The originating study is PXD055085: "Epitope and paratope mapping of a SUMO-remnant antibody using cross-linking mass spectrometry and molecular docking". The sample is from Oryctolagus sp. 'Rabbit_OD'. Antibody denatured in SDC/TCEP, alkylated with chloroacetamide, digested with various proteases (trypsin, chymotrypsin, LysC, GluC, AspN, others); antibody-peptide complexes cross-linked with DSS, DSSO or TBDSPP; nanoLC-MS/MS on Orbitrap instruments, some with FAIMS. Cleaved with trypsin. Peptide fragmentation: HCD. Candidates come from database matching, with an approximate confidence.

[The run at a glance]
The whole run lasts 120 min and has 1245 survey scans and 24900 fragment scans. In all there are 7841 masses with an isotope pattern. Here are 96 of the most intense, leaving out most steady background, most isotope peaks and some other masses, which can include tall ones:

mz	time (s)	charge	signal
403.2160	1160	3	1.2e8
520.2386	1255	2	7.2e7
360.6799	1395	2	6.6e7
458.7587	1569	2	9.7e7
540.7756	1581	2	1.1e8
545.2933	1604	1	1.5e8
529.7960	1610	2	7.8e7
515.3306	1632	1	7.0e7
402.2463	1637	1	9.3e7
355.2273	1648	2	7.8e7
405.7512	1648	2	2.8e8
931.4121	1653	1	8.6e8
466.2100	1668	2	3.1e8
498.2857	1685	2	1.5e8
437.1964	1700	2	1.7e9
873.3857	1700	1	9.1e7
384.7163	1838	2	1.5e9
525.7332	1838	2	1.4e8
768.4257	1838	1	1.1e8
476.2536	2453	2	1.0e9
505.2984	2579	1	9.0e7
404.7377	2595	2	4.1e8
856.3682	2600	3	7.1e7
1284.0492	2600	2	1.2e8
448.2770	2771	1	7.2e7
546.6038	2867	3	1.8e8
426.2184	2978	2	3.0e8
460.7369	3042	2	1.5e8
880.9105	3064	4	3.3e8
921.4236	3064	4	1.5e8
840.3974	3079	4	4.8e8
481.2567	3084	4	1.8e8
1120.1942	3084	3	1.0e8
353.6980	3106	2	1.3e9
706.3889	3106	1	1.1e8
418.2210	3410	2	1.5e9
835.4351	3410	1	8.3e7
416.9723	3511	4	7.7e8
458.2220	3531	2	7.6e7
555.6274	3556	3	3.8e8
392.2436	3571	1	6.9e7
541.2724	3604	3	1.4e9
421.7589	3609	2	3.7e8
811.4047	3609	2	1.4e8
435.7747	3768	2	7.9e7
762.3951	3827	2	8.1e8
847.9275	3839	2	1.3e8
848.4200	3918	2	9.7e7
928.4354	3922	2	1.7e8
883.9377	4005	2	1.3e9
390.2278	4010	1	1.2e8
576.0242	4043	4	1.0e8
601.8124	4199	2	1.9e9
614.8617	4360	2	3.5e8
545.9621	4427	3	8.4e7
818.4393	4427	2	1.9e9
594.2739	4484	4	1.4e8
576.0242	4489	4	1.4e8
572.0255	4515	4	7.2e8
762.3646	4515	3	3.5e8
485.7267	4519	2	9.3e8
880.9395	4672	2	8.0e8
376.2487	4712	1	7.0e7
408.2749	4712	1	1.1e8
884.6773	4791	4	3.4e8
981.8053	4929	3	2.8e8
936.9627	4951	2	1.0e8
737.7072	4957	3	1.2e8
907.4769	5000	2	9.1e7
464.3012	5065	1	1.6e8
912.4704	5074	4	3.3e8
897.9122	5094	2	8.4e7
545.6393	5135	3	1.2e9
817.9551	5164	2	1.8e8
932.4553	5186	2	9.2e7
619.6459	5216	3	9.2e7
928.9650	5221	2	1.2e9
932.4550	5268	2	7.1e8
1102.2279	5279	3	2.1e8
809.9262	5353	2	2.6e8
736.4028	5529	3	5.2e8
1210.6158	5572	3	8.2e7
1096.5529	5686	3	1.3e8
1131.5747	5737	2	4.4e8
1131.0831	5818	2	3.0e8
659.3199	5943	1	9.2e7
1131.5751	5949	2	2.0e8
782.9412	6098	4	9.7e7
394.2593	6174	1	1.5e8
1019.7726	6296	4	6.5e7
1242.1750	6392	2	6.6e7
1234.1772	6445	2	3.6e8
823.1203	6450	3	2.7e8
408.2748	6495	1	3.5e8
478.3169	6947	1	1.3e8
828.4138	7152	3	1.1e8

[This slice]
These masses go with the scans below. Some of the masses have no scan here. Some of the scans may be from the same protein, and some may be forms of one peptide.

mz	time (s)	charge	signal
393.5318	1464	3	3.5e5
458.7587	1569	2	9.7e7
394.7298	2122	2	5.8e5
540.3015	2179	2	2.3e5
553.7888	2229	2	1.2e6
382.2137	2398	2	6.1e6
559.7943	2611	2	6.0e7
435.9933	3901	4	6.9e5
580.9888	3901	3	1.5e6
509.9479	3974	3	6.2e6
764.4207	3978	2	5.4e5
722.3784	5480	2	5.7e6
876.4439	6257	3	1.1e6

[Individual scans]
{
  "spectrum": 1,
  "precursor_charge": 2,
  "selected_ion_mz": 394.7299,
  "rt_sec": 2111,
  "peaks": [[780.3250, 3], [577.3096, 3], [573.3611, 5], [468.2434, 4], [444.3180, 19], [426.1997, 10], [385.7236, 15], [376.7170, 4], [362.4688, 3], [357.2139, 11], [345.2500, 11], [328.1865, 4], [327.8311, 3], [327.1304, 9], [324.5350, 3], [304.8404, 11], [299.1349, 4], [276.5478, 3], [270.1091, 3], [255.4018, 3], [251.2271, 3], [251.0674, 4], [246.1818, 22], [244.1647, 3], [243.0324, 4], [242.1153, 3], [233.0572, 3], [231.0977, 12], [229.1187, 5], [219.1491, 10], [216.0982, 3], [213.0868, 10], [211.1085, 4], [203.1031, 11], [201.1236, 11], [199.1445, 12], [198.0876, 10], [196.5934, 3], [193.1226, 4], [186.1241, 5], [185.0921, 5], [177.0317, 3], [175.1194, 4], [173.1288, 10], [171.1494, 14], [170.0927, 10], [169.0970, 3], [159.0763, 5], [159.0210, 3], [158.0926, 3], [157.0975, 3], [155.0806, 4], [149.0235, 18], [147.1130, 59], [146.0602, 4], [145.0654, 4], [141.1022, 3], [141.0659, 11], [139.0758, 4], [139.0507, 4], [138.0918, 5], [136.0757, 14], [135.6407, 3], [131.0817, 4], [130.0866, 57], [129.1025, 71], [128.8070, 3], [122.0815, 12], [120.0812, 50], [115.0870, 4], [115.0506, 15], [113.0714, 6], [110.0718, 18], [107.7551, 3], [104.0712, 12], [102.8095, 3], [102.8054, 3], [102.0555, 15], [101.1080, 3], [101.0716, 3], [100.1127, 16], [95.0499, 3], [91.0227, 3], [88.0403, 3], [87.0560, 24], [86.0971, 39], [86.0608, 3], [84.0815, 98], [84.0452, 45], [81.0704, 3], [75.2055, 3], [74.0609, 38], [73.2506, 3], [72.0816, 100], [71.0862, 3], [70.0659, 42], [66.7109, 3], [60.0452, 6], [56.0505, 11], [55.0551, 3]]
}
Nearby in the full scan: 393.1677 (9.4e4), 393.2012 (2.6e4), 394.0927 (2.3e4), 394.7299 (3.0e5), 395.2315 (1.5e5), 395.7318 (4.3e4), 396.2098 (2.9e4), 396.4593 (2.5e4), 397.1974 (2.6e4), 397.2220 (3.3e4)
Assignment: GGTEVVVK [almost certain]
Protein: IgM light chain (A0A1Y1B9K3, Oryctolagus cuniculus)
Peak identities: 72.0816 -> imm. V, 74.0609 -> imm. T, 84.0452 -> imm. E-H2O, 84.0815 -> imm. K-NH3, 87.0560 -> a2, 101.1080 -> imm. K, 102.0555 -> imm. E, 115.0506 -> b2, 129.1025 -> y1-H2O, 130.0866 -> y1-NH3, 147.1130 -> y1, 198.0876 -> b3-H2O, 216.0982 -> b3, 246.1818 -> y2, 327.1304 -> b4-H2O, 328.1865 -> int EVV, 345.2500 -> y3, 357.2139 -> y7-H2O++, 385.7236 -> prec-H2O++, 426.1997 -> b5-H2O, 444.3180 -> y4, 573.3611 -> y5

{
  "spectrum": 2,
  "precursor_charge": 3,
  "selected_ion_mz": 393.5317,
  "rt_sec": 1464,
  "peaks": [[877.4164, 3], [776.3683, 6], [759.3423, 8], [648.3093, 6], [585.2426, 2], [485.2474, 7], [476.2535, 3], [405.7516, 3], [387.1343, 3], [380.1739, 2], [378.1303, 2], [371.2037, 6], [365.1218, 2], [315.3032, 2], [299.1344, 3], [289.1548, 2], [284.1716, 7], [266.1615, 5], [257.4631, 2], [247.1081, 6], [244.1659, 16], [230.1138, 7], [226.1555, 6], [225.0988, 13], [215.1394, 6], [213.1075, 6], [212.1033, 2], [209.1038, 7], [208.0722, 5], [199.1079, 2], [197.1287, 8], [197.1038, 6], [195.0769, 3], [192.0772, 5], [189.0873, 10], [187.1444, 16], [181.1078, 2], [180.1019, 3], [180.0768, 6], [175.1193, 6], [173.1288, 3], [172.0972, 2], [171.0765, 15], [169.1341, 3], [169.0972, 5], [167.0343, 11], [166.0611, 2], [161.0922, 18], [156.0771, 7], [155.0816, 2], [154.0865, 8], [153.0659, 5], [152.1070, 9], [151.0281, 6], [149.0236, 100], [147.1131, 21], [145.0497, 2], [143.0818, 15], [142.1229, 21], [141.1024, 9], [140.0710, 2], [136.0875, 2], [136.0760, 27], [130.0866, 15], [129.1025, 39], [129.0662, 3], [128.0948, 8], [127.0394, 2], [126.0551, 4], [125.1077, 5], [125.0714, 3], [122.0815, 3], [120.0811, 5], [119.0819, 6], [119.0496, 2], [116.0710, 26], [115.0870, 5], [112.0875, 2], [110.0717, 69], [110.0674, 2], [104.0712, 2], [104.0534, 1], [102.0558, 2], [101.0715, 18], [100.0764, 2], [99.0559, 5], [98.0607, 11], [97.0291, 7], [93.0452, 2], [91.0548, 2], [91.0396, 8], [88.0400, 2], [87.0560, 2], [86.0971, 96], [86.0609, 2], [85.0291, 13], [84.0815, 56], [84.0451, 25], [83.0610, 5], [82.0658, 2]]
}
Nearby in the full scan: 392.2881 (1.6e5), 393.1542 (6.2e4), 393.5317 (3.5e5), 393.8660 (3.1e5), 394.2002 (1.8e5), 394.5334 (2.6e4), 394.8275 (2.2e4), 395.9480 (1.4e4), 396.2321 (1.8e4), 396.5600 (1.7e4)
Assignment: LTSTQYNSHK [almost certain]
Protein: IgM light chain (A0A1Y1B9K3, Oryctolagus cuniculus)
Peak identities: 84.0451 -> imm. Q-NH3, 84.0815 -> imm. K-NH3, 86.0971 -> imm. L/I, 87.0560 -> imm. N, 101.0715 -> imm. Q, 110.0717 -> imm. H, 129.1025 -> y1-H2O, 130.0866 -> y1-NH3, 136.0760 -> imm. Y, 147.1131 -> y1, 187.1444 -> a2, 197.1287 -> b2-H2O, 215.1394 -> b2, 266.1615 -> y2-H2O, 284.1716 -> y2, 371.2037 -> y3, 380.1739 -> y6-NH3++, 485.2474 -> y4, 648.3093 -> y5, 759.3423 -> y6-NH3, 776.3683 -> y6, 877.4164 -> y7

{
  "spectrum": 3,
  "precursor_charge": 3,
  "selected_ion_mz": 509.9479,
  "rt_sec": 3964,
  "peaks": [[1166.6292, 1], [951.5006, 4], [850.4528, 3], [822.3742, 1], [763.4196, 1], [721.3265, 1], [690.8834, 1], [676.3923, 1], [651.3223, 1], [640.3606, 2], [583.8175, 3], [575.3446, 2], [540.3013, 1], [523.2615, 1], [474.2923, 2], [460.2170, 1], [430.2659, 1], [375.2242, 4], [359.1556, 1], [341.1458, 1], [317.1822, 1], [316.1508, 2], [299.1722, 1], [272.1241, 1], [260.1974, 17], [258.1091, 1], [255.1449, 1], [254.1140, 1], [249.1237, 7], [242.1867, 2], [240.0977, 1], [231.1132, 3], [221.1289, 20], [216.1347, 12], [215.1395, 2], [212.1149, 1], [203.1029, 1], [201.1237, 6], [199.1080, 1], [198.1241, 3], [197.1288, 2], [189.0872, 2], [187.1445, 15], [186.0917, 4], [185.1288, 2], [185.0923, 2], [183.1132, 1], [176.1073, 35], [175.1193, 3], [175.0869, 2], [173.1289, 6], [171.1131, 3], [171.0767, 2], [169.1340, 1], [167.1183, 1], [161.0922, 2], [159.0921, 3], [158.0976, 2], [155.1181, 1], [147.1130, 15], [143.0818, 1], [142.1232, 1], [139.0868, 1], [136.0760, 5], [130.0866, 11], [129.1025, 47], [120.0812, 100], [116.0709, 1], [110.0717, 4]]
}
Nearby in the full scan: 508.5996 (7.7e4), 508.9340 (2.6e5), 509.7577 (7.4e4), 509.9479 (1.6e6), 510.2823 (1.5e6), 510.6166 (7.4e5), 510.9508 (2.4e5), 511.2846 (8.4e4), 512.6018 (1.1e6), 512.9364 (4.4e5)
Assignment: FTISKTSSTTVDLK [almost certain]
Protein: IgG heavy chain VDJ region (A0A1Y1B9R9, Oryctolagus cuniculus)
Peak identities: 120.0812 -> imm. F, 129.1025 -> y1-H2O, 130.0866 -> y1-NH3, 147.1130 -> y1, 161.0922 -> int TS-CO, 171.0767 -> int TS-H2O, 173.1289 -> int IS-CO, 183.1132 -> int IS-H2O, 185.0923 -> int TT-H2O, 187.1445 -> int TI-CO, 189.0872 -> int TS, 197.1288 -> int TI-H2O, 198.1241 -> int SK-H2O, 201.1237 -> int IS, 203.1029 -> int TT, 215.1395 -> int TI, 216.1347 -> int SK, 221.1289 -> a2, 231.1132 -> b2-H2O, 242.1867 -> y2-H2O, 249.1237 -> b2, 260.1974 -> y2, 299.1722 -> int SKT-H2O, 316.1508 -> int TVD, 317.1822 -> int SKT, 375.2242 -> y3, 430.2659 -> int TISK, 474.2923 -> y4, 540.3013 -> y10++, 575.3446 -> y5, 583.8175 -> y11++, 640.3606 -> y12++, 676.3923 -> y6, 690.8834 -> y13++, 763.4196 -> y7, 850.4528 -> y8, 951.5006 -> y9, 1166.6292 -> y11

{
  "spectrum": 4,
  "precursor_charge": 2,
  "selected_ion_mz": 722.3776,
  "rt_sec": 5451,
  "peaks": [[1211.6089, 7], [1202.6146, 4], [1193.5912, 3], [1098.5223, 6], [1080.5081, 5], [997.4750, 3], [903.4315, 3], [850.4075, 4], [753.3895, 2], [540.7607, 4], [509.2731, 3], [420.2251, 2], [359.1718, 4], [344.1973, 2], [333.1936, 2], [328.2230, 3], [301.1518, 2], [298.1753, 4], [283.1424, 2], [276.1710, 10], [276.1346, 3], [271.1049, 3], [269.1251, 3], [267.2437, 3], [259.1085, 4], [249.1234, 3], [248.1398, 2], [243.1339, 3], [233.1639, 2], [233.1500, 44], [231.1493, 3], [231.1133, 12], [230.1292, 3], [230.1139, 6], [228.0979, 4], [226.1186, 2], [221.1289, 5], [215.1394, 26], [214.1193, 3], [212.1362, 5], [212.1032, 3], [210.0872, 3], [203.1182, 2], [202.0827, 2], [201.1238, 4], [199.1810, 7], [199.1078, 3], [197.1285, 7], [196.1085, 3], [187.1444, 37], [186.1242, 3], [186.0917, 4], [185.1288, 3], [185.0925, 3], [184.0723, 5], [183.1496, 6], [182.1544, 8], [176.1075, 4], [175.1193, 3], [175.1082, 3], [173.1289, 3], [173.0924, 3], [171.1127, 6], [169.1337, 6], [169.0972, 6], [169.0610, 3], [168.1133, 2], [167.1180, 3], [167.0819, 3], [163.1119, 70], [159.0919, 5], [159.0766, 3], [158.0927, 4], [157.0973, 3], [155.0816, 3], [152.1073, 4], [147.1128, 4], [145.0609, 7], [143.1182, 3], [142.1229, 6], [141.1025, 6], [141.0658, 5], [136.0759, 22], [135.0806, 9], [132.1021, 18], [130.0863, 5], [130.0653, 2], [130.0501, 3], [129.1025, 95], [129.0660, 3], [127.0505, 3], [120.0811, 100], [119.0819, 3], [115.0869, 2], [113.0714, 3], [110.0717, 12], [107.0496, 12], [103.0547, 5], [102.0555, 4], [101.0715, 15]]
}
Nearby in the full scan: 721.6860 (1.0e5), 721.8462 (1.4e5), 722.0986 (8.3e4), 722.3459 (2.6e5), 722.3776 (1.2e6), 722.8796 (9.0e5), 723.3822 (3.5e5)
Assignment: FKGSGSGTQFTLTI [almost certain]
Protein: IgM light chain (A0A1Y1B9K3, Oryctolagus cuniculus)
Peak identities: 101.0715 -> imm. Q, 120.0811 -> imm. F, 132.1021 -> y1, 184.0723 -> int GSG-H2O, 202.0827 -> int GSG, 215.1394 -> y2-H2O, 233.1500 -> y2, 276.1710 -> b2, 328.2230 -> y3-H2O, 333.1936 -> b3, 420.2251 -> b4, 540.7607 -> b11-H2O++, 850.4075 -> b9, 997.4750 -> b10, 1080.5081 -> b11-H2O, 1098.5223 -> b11, 1193.5912 -> b12-H2O, 1211.6089 -> b12

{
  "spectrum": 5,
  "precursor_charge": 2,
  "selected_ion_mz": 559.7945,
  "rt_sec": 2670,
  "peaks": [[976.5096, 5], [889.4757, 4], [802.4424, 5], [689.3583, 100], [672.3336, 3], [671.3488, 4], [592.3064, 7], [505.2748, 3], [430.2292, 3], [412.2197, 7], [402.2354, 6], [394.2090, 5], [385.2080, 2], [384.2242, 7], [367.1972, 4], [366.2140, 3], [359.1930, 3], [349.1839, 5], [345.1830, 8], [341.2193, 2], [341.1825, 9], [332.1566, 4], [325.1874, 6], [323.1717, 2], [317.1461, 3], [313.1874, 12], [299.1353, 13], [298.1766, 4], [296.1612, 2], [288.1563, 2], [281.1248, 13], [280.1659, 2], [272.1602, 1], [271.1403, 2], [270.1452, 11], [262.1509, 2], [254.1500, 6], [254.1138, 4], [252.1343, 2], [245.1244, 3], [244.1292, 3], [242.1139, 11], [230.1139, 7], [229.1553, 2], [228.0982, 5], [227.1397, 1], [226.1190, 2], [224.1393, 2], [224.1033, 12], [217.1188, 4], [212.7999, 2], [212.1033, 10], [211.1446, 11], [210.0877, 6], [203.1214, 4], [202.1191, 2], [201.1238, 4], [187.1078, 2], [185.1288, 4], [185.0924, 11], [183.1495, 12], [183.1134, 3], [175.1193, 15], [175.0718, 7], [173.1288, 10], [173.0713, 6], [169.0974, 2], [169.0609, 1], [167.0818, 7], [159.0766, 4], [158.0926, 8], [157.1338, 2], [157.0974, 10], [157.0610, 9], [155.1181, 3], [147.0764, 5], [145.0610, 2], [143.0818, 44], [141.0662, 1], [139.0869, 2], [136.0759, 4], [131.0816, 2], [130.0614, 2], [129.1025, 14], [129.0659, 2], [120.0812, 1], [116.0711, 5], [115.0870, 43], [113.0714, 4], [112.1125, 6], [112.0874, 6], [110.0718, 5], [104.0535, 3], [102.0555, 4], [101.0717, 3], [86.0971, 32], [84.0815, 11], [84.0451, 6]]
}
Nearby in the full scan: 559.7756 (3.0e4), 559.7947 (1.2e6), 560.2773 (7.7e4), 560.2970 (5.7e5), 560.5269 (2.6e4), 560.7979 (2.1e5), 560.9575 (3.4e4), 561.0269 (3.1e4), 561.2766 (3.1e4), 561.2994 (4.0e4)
Assignment: unassigned

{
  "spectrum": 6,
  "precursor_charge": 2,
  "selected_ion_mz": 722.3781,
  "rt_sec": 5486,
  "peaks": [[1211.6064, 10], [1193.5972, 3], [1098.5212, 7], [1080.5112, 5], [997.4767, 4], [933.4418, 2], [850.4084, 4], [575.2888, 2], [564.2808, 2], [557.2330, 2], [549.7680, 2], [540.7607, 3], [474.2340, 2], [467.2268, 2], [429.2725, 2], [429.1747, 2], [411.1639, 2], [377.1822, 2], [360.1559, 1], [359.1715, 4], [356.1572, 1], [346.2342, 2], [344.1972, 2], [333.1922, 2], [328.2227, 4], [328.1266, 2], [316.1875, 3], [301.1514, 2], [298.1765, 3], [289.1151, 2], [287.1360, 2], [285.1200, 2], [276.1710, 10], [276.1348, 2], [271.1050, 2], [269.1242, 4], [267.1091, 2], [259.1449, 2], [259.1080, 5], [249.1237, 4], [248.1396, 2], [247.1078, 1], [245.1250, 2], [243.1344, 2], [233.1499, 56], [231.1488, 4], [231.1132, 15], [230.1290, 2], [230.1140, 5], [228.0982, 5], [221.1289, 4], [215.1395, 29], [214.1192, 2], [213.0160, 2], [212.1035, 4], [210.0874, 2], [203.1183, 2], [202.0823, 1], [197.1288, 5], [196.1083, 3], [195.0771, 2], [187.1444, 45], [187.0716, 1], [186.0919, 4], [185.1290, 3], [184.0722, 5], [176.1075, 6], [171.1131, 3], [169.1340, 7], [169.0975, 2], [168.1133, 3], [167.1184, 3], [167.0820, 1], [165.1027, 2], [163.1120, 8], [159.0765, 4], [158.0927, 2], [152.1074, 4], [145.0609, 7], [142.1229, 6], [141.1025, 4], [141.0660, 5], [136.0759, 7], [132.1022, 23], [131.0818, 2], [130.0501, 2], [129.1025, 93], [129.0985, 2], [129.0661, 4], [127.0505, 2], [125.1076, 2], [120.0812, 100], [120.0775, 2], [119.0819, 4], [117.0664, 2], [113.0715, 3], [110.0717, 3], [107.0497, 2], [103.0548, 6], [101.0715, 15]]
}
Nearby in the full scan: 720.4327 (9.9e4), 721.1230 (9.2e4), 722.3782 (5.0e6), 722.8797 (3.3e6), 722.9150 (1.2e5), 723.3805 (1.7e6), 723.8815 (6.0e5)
Same precursor as scan 4. Shared peaks include scan 4's b2, b3, b9, b10, b11, b12, y1 and y2.
Assignment: FKGSGSGTQFTLTI [almost certain]
Protein: IgM light chain (A0A1Y1B9K3, Oryctolagus cuniculus)
Peak identities: 101.0715 -> imm. Q, 117.0664 -> int GS-CO, 120.0812 -> imm. F, 127.0505 -> int GS-H2O, 131.0818 -> int GT-CO, 132.1022 -> y1, 141.0660 -> int GT-H2O, 145.0609 -> int GS, 159.0765 -> int GT, 184.0722 -> int GSG-H2O, 202.0823 -> int GSG, 212.1035 -> int TQ-H2O, 215.1395 -> y2-H2O, 221.1289 -> int FT-CO, 230.1140 -> int TQ, 231.1132 -> int FT-H2O, 233.1499 -> y2, 248.1396 -> int QF-CO, 249.1237 -> int FT, 259.1449 -> b2-NH3, 269.1242 -> int GTQ-H2O, 276.1348 -> int QF, 276.1710 -> b2, 287.1360 -> int GTQ, 289.1151 -> int GSGS, 298.1765 -> int TLT-H2O, 316.1875 -> int TLT, 328.2227 -> y3-H2O, 333.1922 -> b3, 346.2342 -> y3, 359.1715 -> int TQF-H2O, 377.1822 -> int TQF, 429.2725 -> y4-H2O, 540.7607 -> b11-H2O++, 549.7680 -> b11++, 564.2808 -> b6, 850.4084 -> b9, 997.4767 -> b10, 1080.5112 -> b11-H2O, 1098.5212 -> b11, 1193.5972 -> b12-H2O, 1211.6064 -> b12

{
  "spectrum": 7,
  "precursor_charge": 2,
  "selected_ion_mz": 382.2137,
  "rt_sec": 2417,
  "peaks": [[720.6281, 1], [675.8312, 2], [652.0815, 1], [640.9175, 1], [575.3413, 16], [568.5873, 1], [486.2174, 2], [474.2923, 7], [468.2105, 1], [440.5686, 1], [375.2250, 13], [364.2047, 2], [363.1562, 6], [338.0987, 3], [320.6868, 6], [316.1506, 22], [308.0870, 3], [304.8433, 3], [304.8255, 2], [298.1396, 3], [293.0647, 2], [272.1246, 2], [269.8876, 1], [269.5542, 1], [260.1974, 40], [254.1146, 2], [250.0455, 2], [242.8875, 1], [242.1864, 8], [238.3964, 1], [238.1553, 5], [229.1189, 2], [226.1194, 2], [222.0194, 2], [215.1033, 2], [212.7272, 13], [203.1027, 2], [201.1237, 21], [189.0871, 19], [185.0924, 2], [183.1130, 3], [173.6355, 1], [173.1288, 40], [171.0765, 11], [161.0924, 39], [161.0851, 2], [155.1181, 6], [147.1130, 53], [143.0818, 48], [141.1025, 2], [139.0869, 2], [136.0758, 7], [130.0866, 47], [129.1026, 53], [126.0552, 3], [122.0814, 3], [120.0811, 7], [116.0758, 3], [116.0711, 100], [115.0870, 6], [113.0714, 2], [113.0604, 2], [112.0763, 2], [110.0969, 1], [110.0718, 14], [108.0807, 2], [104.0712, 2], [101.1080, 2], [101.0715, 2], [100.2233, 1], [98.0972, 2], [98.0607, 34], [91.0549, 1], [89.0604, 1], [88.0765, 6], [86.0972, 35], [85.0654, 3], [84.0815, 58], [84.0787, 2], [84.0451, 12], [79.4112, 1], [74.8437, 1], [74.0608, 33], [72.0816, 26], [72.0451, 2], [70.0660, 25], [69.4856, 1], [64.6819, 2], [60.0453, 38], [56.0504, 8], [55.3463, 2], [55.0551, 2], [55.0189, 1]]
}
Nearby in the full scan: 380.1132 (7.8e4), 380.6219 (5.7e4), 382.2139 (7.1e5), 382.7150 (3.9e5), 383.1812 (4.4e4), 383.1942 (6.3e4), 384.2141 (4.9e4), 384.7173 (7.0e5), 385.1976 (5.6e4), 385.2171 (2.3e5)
Against scan 3, the neutral mass is about 764.41 Da lighter. Shared peaks include that scan's y1, y2, y3, y4 and y5.
Assignment: STTVDLK [almost certain]
Protein: IgG heavy chain VDJ region (A0A1Y1B9R9, Oryctolagus cuniculus)
Peak identities: 60.0453 -> a1, 72.0816 -> imm. V, 74.0608 -> imm. T, 84.0815 -> imm. K-NH3, 86.0972 -> imm. L/I, 101.1080 -> imm. K, 129.1026 -> y1-H2O, 130.0866 -> y1-NH3, 147.1130 -> y1, 161.0924 -> a2, 171.0765 -> b2-H2O, 189.0871 -> b2, 242.1864 -> y2-H2O, 260.1974 -> y2, 272.1246 -> b3-H2O, 298.1396 -> int TVD-H2O, 316.1506 -> int TVD, 375.2250 -> y3, 474.2923 -> y4, 486.2174 -> b5-H2O, 575.3413 -> y5

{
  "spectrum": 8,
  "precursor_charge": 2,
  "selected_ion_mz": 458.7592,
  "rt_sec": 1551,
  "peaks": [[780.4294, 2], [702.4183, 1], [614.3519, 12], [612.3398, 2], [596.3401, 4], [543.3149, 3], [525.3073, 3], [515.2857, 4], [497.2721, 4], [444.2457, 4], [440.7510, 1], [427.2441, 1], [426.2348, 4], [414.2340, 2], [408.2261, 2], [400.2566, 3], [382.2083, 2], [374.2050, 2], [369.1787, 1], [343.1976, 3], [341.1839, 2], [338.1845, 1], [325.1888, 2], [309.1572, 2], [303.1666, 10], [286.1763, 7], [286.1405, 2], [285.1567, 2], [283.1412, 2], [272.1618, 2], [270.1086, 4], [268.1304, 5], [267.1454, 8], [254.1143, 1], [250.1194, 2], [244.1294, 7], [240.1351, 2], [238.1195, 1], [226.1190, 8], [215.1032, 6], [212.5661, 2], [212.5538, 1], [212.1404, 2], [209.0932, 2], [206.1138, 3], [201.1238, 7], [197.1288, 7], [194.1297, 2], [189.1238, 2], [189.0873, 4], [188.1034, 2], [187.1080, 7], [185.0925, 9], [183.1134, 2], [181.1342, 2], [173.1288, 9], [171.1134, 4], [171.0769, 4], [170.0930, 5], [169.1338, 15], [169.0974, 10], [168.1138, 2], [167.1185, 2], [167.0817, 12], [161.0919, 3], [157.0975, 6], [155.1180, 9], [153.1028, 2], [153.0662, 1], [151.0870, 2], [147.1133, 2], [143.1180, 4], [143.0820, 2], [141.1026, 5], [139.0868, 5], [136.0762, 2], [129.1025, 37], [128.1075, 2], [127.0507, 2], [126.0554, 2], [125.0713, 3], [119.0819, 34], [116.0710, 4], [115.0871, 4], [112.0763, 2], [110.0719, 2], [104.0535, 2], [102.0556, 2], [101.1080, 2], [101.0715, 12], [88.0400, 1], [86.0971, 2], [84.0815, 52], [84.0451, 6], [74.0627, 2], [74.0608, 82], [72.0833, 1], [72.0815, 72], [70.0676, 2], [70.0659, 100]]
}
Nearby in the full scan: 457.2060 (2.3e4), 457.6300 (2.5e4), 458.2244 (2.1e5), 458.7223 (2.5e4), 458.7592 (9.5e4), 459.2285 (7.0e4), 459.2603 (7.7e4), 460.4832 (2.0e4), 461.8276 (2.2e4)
Assignment: KDTKPEAK [more likely than not]
Protein: Microtubule associated protein 1A (MAP1A, G1SNP7, Oryctolagus cuniculus), if the peptide is right
Peak identities: 70.0659 -> imm. P, 74.0608 -> imm. T, 84.0451 -> imm. E-H2O, 84.0815 -> imm. K-NH3, 88.0400 -> imm. D, 101.1080 -> a1, 102.0556 -> imm. E, 129.1025 -> y1-H2O, 147.1133 -> y1, 201.1238 -> y2-NH3, 226.1190 -> b2-H2O, 244.1294 -> b2, 341.1839 -> b6-H2O++, 426.2348 -> y4-H2O, 444.2457 -> y4

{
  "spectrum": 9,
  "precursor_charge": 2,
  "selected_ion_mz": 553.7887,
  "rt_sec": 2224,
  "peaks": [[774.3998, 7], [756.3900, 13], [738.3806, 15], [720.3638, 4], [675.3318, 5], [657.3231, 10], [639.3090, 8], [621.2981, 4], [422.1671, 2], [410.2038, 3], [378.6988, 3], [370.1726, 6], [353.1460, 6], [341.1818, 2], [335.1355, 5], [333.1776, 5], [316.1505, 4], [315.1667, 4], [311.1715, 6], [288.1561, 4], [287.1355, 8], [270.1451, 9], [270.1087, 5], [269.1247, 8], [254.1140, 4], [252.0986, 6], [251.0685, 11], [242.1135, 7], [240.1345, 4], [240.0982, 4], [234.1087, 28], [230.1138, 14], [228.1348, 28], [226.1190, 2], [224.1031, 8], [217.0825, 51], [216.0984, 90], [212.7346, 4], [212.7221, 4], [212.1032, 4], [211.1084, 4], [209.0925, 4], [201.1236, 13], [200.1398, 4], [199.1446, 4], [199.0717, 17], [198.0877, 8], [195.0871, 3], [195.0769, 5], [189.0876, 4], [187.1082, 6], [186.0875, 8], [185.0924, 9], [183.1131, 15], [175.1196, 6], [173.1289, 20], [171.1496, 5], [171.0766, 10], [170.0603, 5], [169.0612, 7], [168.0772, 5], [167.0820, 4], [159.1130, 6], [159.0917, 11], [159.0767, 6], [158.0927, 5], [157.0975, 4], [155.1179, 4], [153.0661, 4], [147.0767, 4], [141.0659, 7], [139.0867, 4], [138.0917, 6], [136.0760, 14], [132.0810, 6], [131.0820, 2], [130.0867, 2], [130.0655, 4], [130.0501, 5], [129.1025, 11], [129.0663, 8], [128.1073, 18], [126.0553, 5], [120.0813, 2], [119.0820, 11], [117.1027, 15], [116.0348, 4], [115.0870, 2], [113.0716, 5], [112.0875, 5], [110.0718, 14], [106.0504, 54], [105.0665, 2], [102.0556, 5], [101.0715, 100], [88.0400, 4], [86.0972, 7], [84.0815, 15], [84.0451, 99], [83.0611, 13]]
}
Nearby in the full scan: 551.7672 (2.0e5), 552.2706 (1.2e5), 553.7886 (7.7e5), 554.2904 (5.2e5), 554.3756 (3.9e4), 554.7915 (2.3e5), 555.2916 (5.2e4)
Assignment: VTQGTTSVVQS [almost certain]
Protein: IgM light chain (A0A1Y1B9K3, Oryctolagus cuniculus)
Peak identities: 84.0451 -> imm. Q-NH3, 88.0400 -> y1-H2O, 101.0715 -> imm. Q, 106.0504 -> y1, 173.1289 -> a2, 183.1131 -> b2-H2O, 201.1236 -> b2, 216.0984 -> y2-H2O, 217.0825 -> y2-NH3, 234.1087 -> y2, 269.1247 -> int TQG-H2O, 270.1451 -> int TSV-H2O, 287.1355 -> int TQG, 288.1561 -> int TSV, 311.1715 -> b3-H2O, 315.1667 -> y3-H2O, 316.1505 -> y3-NH3, 333.1776 -> y3, 657.3231 -> b7-H2O, 675.3318 -> b7, 756.3900 -> b8-H2O, 774.3998 -> b8

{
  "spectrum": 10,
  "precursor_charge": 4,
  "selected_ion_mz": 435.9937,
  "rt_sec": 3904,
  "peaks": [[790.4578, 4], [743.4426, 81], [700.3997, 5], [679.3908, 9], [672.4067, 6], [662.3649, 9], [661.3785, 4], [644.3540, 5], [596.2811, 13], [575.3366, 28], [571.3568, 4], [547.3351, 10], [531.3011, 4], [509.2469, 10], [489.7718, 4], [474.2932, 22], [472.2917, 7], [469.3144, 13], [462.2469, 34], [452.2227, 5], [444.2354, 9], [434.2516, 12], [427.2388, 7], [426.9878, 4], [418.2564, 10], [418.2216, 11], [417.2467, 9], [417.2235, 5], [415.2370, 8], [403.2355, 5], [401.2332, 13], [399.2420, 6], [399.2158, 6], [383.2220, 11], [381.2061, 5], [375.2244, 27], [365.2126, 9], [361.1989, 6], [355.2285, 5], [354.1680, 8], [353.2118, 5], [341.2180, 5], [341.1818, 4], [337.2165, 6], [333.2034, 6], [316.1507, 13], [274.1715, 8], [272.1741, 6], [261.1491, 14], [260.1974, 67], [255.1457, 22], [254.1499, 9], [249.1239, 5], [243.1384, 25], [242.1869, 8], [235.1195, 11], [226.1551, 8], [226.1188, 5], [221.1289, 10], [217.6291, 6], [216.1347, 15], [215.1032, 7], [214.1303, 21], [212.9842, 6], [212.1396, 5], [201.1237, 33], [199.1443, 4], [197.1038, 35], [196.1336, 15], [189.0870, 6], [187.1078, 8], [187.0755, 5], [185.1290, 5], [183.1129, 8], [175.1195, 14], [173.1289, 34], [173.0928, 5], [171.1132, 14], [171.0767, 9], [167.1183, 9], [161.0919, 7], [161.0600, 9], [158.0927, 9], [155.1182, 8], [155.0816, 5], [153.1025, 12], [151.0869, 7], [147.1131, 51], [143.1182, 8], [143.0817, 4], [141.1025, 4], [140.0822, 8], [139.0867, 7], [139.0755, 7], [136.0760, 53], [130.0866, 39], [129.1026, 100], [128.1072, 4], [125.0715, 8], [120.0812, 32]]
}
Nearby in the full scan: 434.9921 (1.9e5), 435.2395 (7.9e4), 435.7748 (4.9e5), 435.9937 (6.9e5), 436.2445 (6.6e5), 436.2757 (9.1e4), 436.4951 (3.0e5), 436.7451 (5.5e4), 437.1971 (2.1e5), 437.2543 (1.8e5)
Relative to scan 3, the neutral mass is about 213.12 Da heavier. The peaks in common include that scan's y1, y2, y3 and y4. Moved by the same mass: scan 3's b2 to 462.2469 (b4 here).
Assignment: GRFTISKTSSTTVDLK [almost certain]
Protein: IgG heavy chain VDJ region (A0A1Y1B9R9, Oryctolagus cuniculus)
Peak identities: 120.0812 -> imm. F, 129.1026 -> y1-H2O, 130.0866 -> y1-NH3, 147.1131 -> y1, 197.1038 -> b2-NH3, 214.1303 -> b2, 242.1869 -> y2-H2O, 260.1974 -> y2, 316.1507 -> int TVD, 333.2034 -> a3, 361.1989 -> b3, 375.2244 -> y3, 427.2388 -> y12+++, 434.2516 -> a4, 444.2354 -> b4-H2O, 462.2469 -> b4, 474.2932 -> y4, 489.7718 -> b9++, 531.3011 -> y10-H2O++, 547.3351 -> a5, 575.3366 -> b5, 644.3540 -> b6-H2O, 662.3649 -> b6, 790.4578 -> b7

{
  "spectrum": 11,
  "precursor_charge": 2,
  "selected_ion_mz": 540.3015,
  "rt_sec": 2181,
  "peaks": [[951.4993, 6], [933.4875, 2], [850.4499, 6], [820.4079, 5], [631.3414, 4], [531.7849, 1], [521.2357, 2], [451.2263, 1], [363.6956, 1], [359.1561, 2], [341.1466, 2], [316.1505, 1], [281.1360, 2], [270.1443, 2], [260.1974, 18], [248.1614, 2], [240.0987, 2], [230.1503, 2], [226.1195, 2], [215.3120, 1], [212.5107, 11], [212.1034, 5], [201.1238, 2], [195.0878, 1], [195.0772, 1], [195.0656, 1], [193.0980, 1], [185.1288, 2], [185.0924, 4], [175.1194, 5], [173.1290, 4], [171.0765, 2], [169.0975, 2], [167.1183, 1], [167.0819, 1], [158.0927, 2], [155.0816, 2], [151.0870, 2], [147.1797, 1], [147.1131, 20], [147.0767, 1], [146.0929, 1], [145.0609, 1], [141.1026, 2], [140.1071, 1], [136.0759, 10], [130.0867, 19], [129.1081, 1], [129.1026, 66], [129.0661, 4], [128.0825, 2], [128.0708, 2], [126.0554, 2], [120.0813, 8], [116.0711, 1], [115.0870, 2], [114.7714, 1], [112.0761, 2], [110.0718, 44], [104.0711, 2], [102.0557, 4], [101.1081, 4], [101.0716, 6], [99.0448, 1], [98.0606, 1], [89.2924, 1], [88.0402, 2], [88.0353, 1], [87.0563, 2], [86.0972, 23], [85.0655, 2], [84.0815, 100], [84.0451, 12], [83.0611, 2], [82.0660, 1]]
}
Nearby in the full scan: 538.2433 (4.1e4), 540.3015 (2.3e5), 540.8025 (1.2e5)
Assignment: KTSSTTVDLK [about even]
Protein: IgG heavy chain VDJ region (A0A1Y1B9R9, Oryctolagus cuniculus), if the peptide is right
Peak identities: 84.0815 -> imm. K-NH3, 86.0972 -> imm. L/I, 88.0402 -> imm. D, 101.1081 -> a1, 129.1026 -> y1-H2O, 130.0867 -> y1-NH3, 147.1131 -> y1, 230.1503 -> b2, 260.1974 -> y2, 316.1505 -> int TVD, 531.7849 -> prec-NH3++, 820.4079 -> b8, 850.4499 -> y8, 933.4875 -> b9, 951.4993 -> y9

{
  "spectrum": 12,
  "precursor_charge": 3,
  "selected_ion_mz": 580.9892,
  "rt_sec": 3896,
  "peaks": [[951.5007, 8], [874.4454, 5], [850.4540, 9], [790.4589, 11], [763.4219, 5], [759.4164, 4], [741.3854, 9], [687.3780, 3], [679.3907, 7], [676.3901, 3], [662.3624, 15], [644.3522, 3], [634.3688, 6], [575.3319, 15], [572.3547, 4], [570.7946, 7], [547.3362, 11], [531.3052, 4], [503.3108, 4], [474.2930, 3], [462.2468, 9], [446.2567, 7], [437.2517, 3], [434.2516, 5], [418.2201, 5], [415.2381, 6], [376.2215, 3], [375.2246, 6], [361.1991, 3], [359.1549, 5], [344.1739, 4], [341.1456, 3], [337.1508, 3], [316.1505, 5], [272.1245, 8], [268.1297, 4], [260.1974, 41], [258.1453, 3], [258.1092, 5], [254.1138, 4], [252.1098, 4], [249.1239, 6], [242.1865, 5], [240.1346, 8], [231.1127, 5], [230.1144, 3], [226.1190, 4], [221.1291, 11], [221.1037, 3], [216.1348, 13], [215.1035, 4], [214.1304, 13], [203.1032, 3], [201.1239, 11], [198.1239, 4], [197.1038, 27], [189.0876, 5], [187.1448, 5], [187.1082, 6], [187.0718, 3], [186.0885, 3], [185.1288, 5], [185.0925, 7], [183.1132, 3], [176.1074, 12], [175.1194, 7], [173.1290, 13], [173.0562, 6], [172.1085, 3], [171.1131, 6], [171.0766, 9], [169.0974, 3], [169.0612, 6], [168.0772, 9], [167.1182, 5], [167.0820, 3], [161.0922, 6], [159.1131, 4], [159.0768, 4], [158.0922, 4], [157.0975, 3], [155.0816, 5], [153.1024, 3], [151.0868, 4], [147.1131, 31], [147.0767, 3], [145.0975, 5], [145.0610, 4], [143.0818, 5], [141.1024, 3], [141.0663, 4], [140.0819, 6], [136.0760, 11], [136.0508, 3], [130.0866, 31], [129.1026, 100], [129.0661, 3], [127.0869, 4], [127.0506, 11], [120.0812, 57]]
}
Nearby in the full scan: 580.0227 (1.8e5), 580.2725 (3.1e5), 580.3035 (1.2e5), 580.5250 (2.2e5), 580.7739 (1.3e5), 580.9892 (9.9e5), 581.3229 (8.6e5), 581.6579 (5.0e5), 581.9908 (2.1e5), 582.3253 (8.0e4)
Same neutral mass as scan 10, in a different charge state and at about the same time. Shared peaks include that scan's b4, b5, b6, b7, y1, y2, y3 and y4.
Assignment: GRFTISKTSSTTVDLK [almost certain]
Protein: IgG heavy chain VDJ region (A0A1Y1B9R9, Oryctolagus cuniculus)
Peak identities: 120.0812 -> imm. F, 129.1026 -> y1-H2O, 130.0866 -> y1-NH3, 147.1131 -> y1, 197.1038 -> b2-NH3, 214.1304 -> b2, 242.1865 -> y2-H2O, 260.1974 -> y2, 316.1505 -> int TVD, 344.1739 -> b3-NH3, 361.1991 -> b3, 375.2246 -> y3, 434.2516 -> a4, 437.2517 -> b8-H2O++, 446.2567 -> b8++, 462.2468 -> b4, 474.2930 -> y4, 547.3362 -> a5, 575.3319 -> b5, 634.3688 -> a6, 644.3522 -> b6-H2O, 662.3624 -> b6, 676.3901 -> y6, 741.3854 -> b14++, 763.4219 -> y7, 790.4589 -> b7, 850.4540 -> y8, 951.5007 -> y9

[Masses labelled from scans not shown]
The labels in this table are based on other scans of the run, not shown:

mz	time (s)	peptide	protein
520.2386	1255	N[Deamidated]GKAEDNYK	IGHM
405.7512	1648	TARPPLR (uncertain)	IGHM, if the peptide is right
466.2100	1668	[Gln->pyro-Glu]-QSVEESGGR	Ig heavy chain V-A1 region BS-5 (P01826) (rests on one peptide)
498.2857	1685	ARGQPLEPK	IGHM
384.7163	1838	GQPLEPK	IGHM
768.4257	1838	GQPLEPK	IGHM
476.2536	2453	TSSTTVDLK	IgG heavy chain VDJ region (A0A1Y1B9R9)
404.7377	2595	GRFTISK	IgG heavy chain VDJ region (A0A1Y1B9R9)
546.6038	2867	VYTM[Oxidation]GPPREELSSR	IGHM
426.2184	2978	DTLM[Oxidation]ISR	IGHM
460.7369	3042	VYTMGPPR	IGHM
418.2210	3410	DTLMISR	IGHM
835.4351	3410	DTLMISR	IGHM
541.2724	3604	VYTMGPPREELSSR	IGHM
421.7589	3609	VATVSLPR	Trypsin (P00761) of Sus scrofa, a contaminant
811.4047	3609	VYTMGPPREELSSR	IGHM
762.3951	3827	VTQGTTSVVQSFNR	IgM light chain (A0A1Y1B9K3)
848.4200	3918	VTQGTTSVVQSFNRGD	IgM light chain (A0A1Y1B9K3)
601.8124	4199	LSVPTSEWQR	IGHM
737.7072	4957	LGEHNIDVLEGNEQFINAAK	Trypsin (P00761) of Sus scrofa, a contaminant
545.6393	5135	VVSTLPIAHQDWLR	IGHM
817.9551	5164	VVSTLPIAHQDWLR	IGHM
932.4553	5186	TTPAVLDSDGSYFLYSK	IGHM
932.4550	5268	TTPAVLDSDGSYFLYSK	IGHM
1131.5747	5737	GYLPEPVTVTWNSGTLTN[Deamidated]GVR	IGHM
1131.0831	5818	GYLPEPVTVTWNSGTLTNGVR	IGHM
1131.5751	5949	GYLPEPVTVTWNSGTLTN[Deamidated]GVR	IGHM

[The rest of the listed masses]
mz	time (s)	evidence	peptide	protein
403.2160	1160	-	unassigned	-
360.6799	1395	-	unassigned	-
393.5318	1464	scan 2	LTSTQYNSHK	IgM light chain (A0A1Y1B9K3)
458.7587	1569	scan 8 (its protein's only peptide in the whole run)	KDTKPEAK (uncertain)	MAP1A, if the peptide is right (rests on one peptide)
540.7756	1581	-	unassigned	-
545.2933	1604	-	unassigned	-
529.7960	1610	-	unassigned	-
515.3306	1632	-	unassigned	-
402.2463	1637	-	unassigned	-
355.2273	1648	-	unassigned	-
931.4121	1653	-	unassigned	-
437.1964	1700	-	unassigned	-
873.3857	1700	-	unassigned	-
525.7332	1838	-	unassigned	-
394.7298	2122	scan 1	GGTEVVVK	IgM light chain (A0A1Y1B9K3)
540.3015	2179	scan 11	KTSSTTVDLK (only a guess)	IgG heavy chain VDJ region (A0A1Y1B9R9), if the peptide is right
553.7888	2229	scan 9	VTQGTTSVVQS	IgM light chain (A0A1Y1B9K3)
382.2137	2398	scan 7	STTVDLK	IgG heavy chain VDJ region (A0A1Y1B9R9)
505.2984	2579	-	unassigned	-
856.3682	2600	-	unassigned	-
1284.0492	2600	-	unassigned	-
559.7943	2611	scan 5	unassigned	-
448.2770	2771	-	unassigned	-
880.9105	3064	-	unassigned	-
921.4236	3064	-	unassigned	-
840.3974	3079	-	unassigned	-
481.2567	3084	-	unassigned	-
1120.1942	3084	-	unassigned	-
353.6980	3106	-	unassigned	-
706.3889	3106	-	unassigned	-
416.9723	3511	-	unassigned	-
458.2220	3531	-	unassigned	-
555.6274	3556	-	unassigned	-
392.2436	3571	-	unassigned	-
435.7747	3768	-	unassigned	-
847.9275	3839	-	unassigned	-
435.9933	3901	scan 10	GRFTISKTSSTTVDLK	IgG heavy chain VDJ region (A0A1Y1B9R9)
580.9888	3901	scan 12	GRFTISKTSSTTVDLK	IgG heavy chain VDJ region (A0A1Y1B9R9)
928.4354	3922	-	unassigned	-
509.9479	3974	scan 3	FTISKTSSTTVDLK	IgG heavy chain VDJ region (A0A1Y1B9R9)
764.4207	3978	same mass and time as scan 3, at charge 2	FTISKTSSTTVDLK	IgG heavy chain VDJ region (A0A1Y1B9R9)
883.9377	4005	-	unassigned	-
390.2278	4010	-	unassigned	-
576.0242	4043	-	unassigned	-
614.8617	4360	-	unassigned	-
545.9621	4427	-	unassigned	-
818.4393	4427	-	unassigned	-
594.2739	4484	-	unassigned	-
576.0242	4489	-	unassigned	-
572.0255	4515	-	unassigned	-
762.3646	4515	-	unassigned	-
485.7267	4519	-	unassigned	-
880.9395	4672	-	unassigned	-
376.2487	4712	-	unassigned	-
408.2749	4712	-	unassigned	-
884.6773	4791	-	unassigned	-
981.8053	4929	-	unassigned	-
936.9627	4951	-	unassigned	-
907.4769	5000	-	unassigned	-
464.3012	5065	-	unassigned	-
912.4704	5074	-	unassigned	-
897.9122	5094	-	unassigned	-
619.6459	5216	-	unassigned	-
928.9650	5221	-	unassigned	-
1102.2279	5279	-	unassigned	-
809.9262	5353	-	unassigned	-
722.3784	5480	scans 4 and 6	FKGSGSGTQFTLTI	IgM light chain (A0A1Y1B9K3)
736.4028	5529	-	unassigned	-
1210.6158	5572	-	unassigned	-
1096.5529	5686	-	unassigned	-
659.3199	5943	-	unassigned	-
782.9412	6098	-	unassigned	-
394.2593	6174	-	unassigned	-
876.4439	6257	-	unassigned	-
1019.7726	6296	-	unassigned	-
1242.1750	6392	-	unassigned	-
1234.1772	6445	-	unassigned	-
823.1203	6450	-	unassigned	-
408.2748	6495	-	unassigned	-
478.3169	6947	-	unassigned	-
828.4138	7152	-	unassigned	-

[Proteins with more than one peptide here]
- Scans 1, 2, 4, 6 and 9: 4 peptides of IgM light chain (A0A1Y1B9K3, Oryctolagus cuniculus). These scans cover residues 64-77, 105-112, 185-194 and 200-210 of its 216 residues.
- Scans 3, 7, 10 and 12: 3 peptides of IgG heavy chain VDJ region (A0A1Y1B9R9, Oryctolagus cuniculus). These scans cover residues 64-79 of its 219 residues. Scan 11 may belong here too.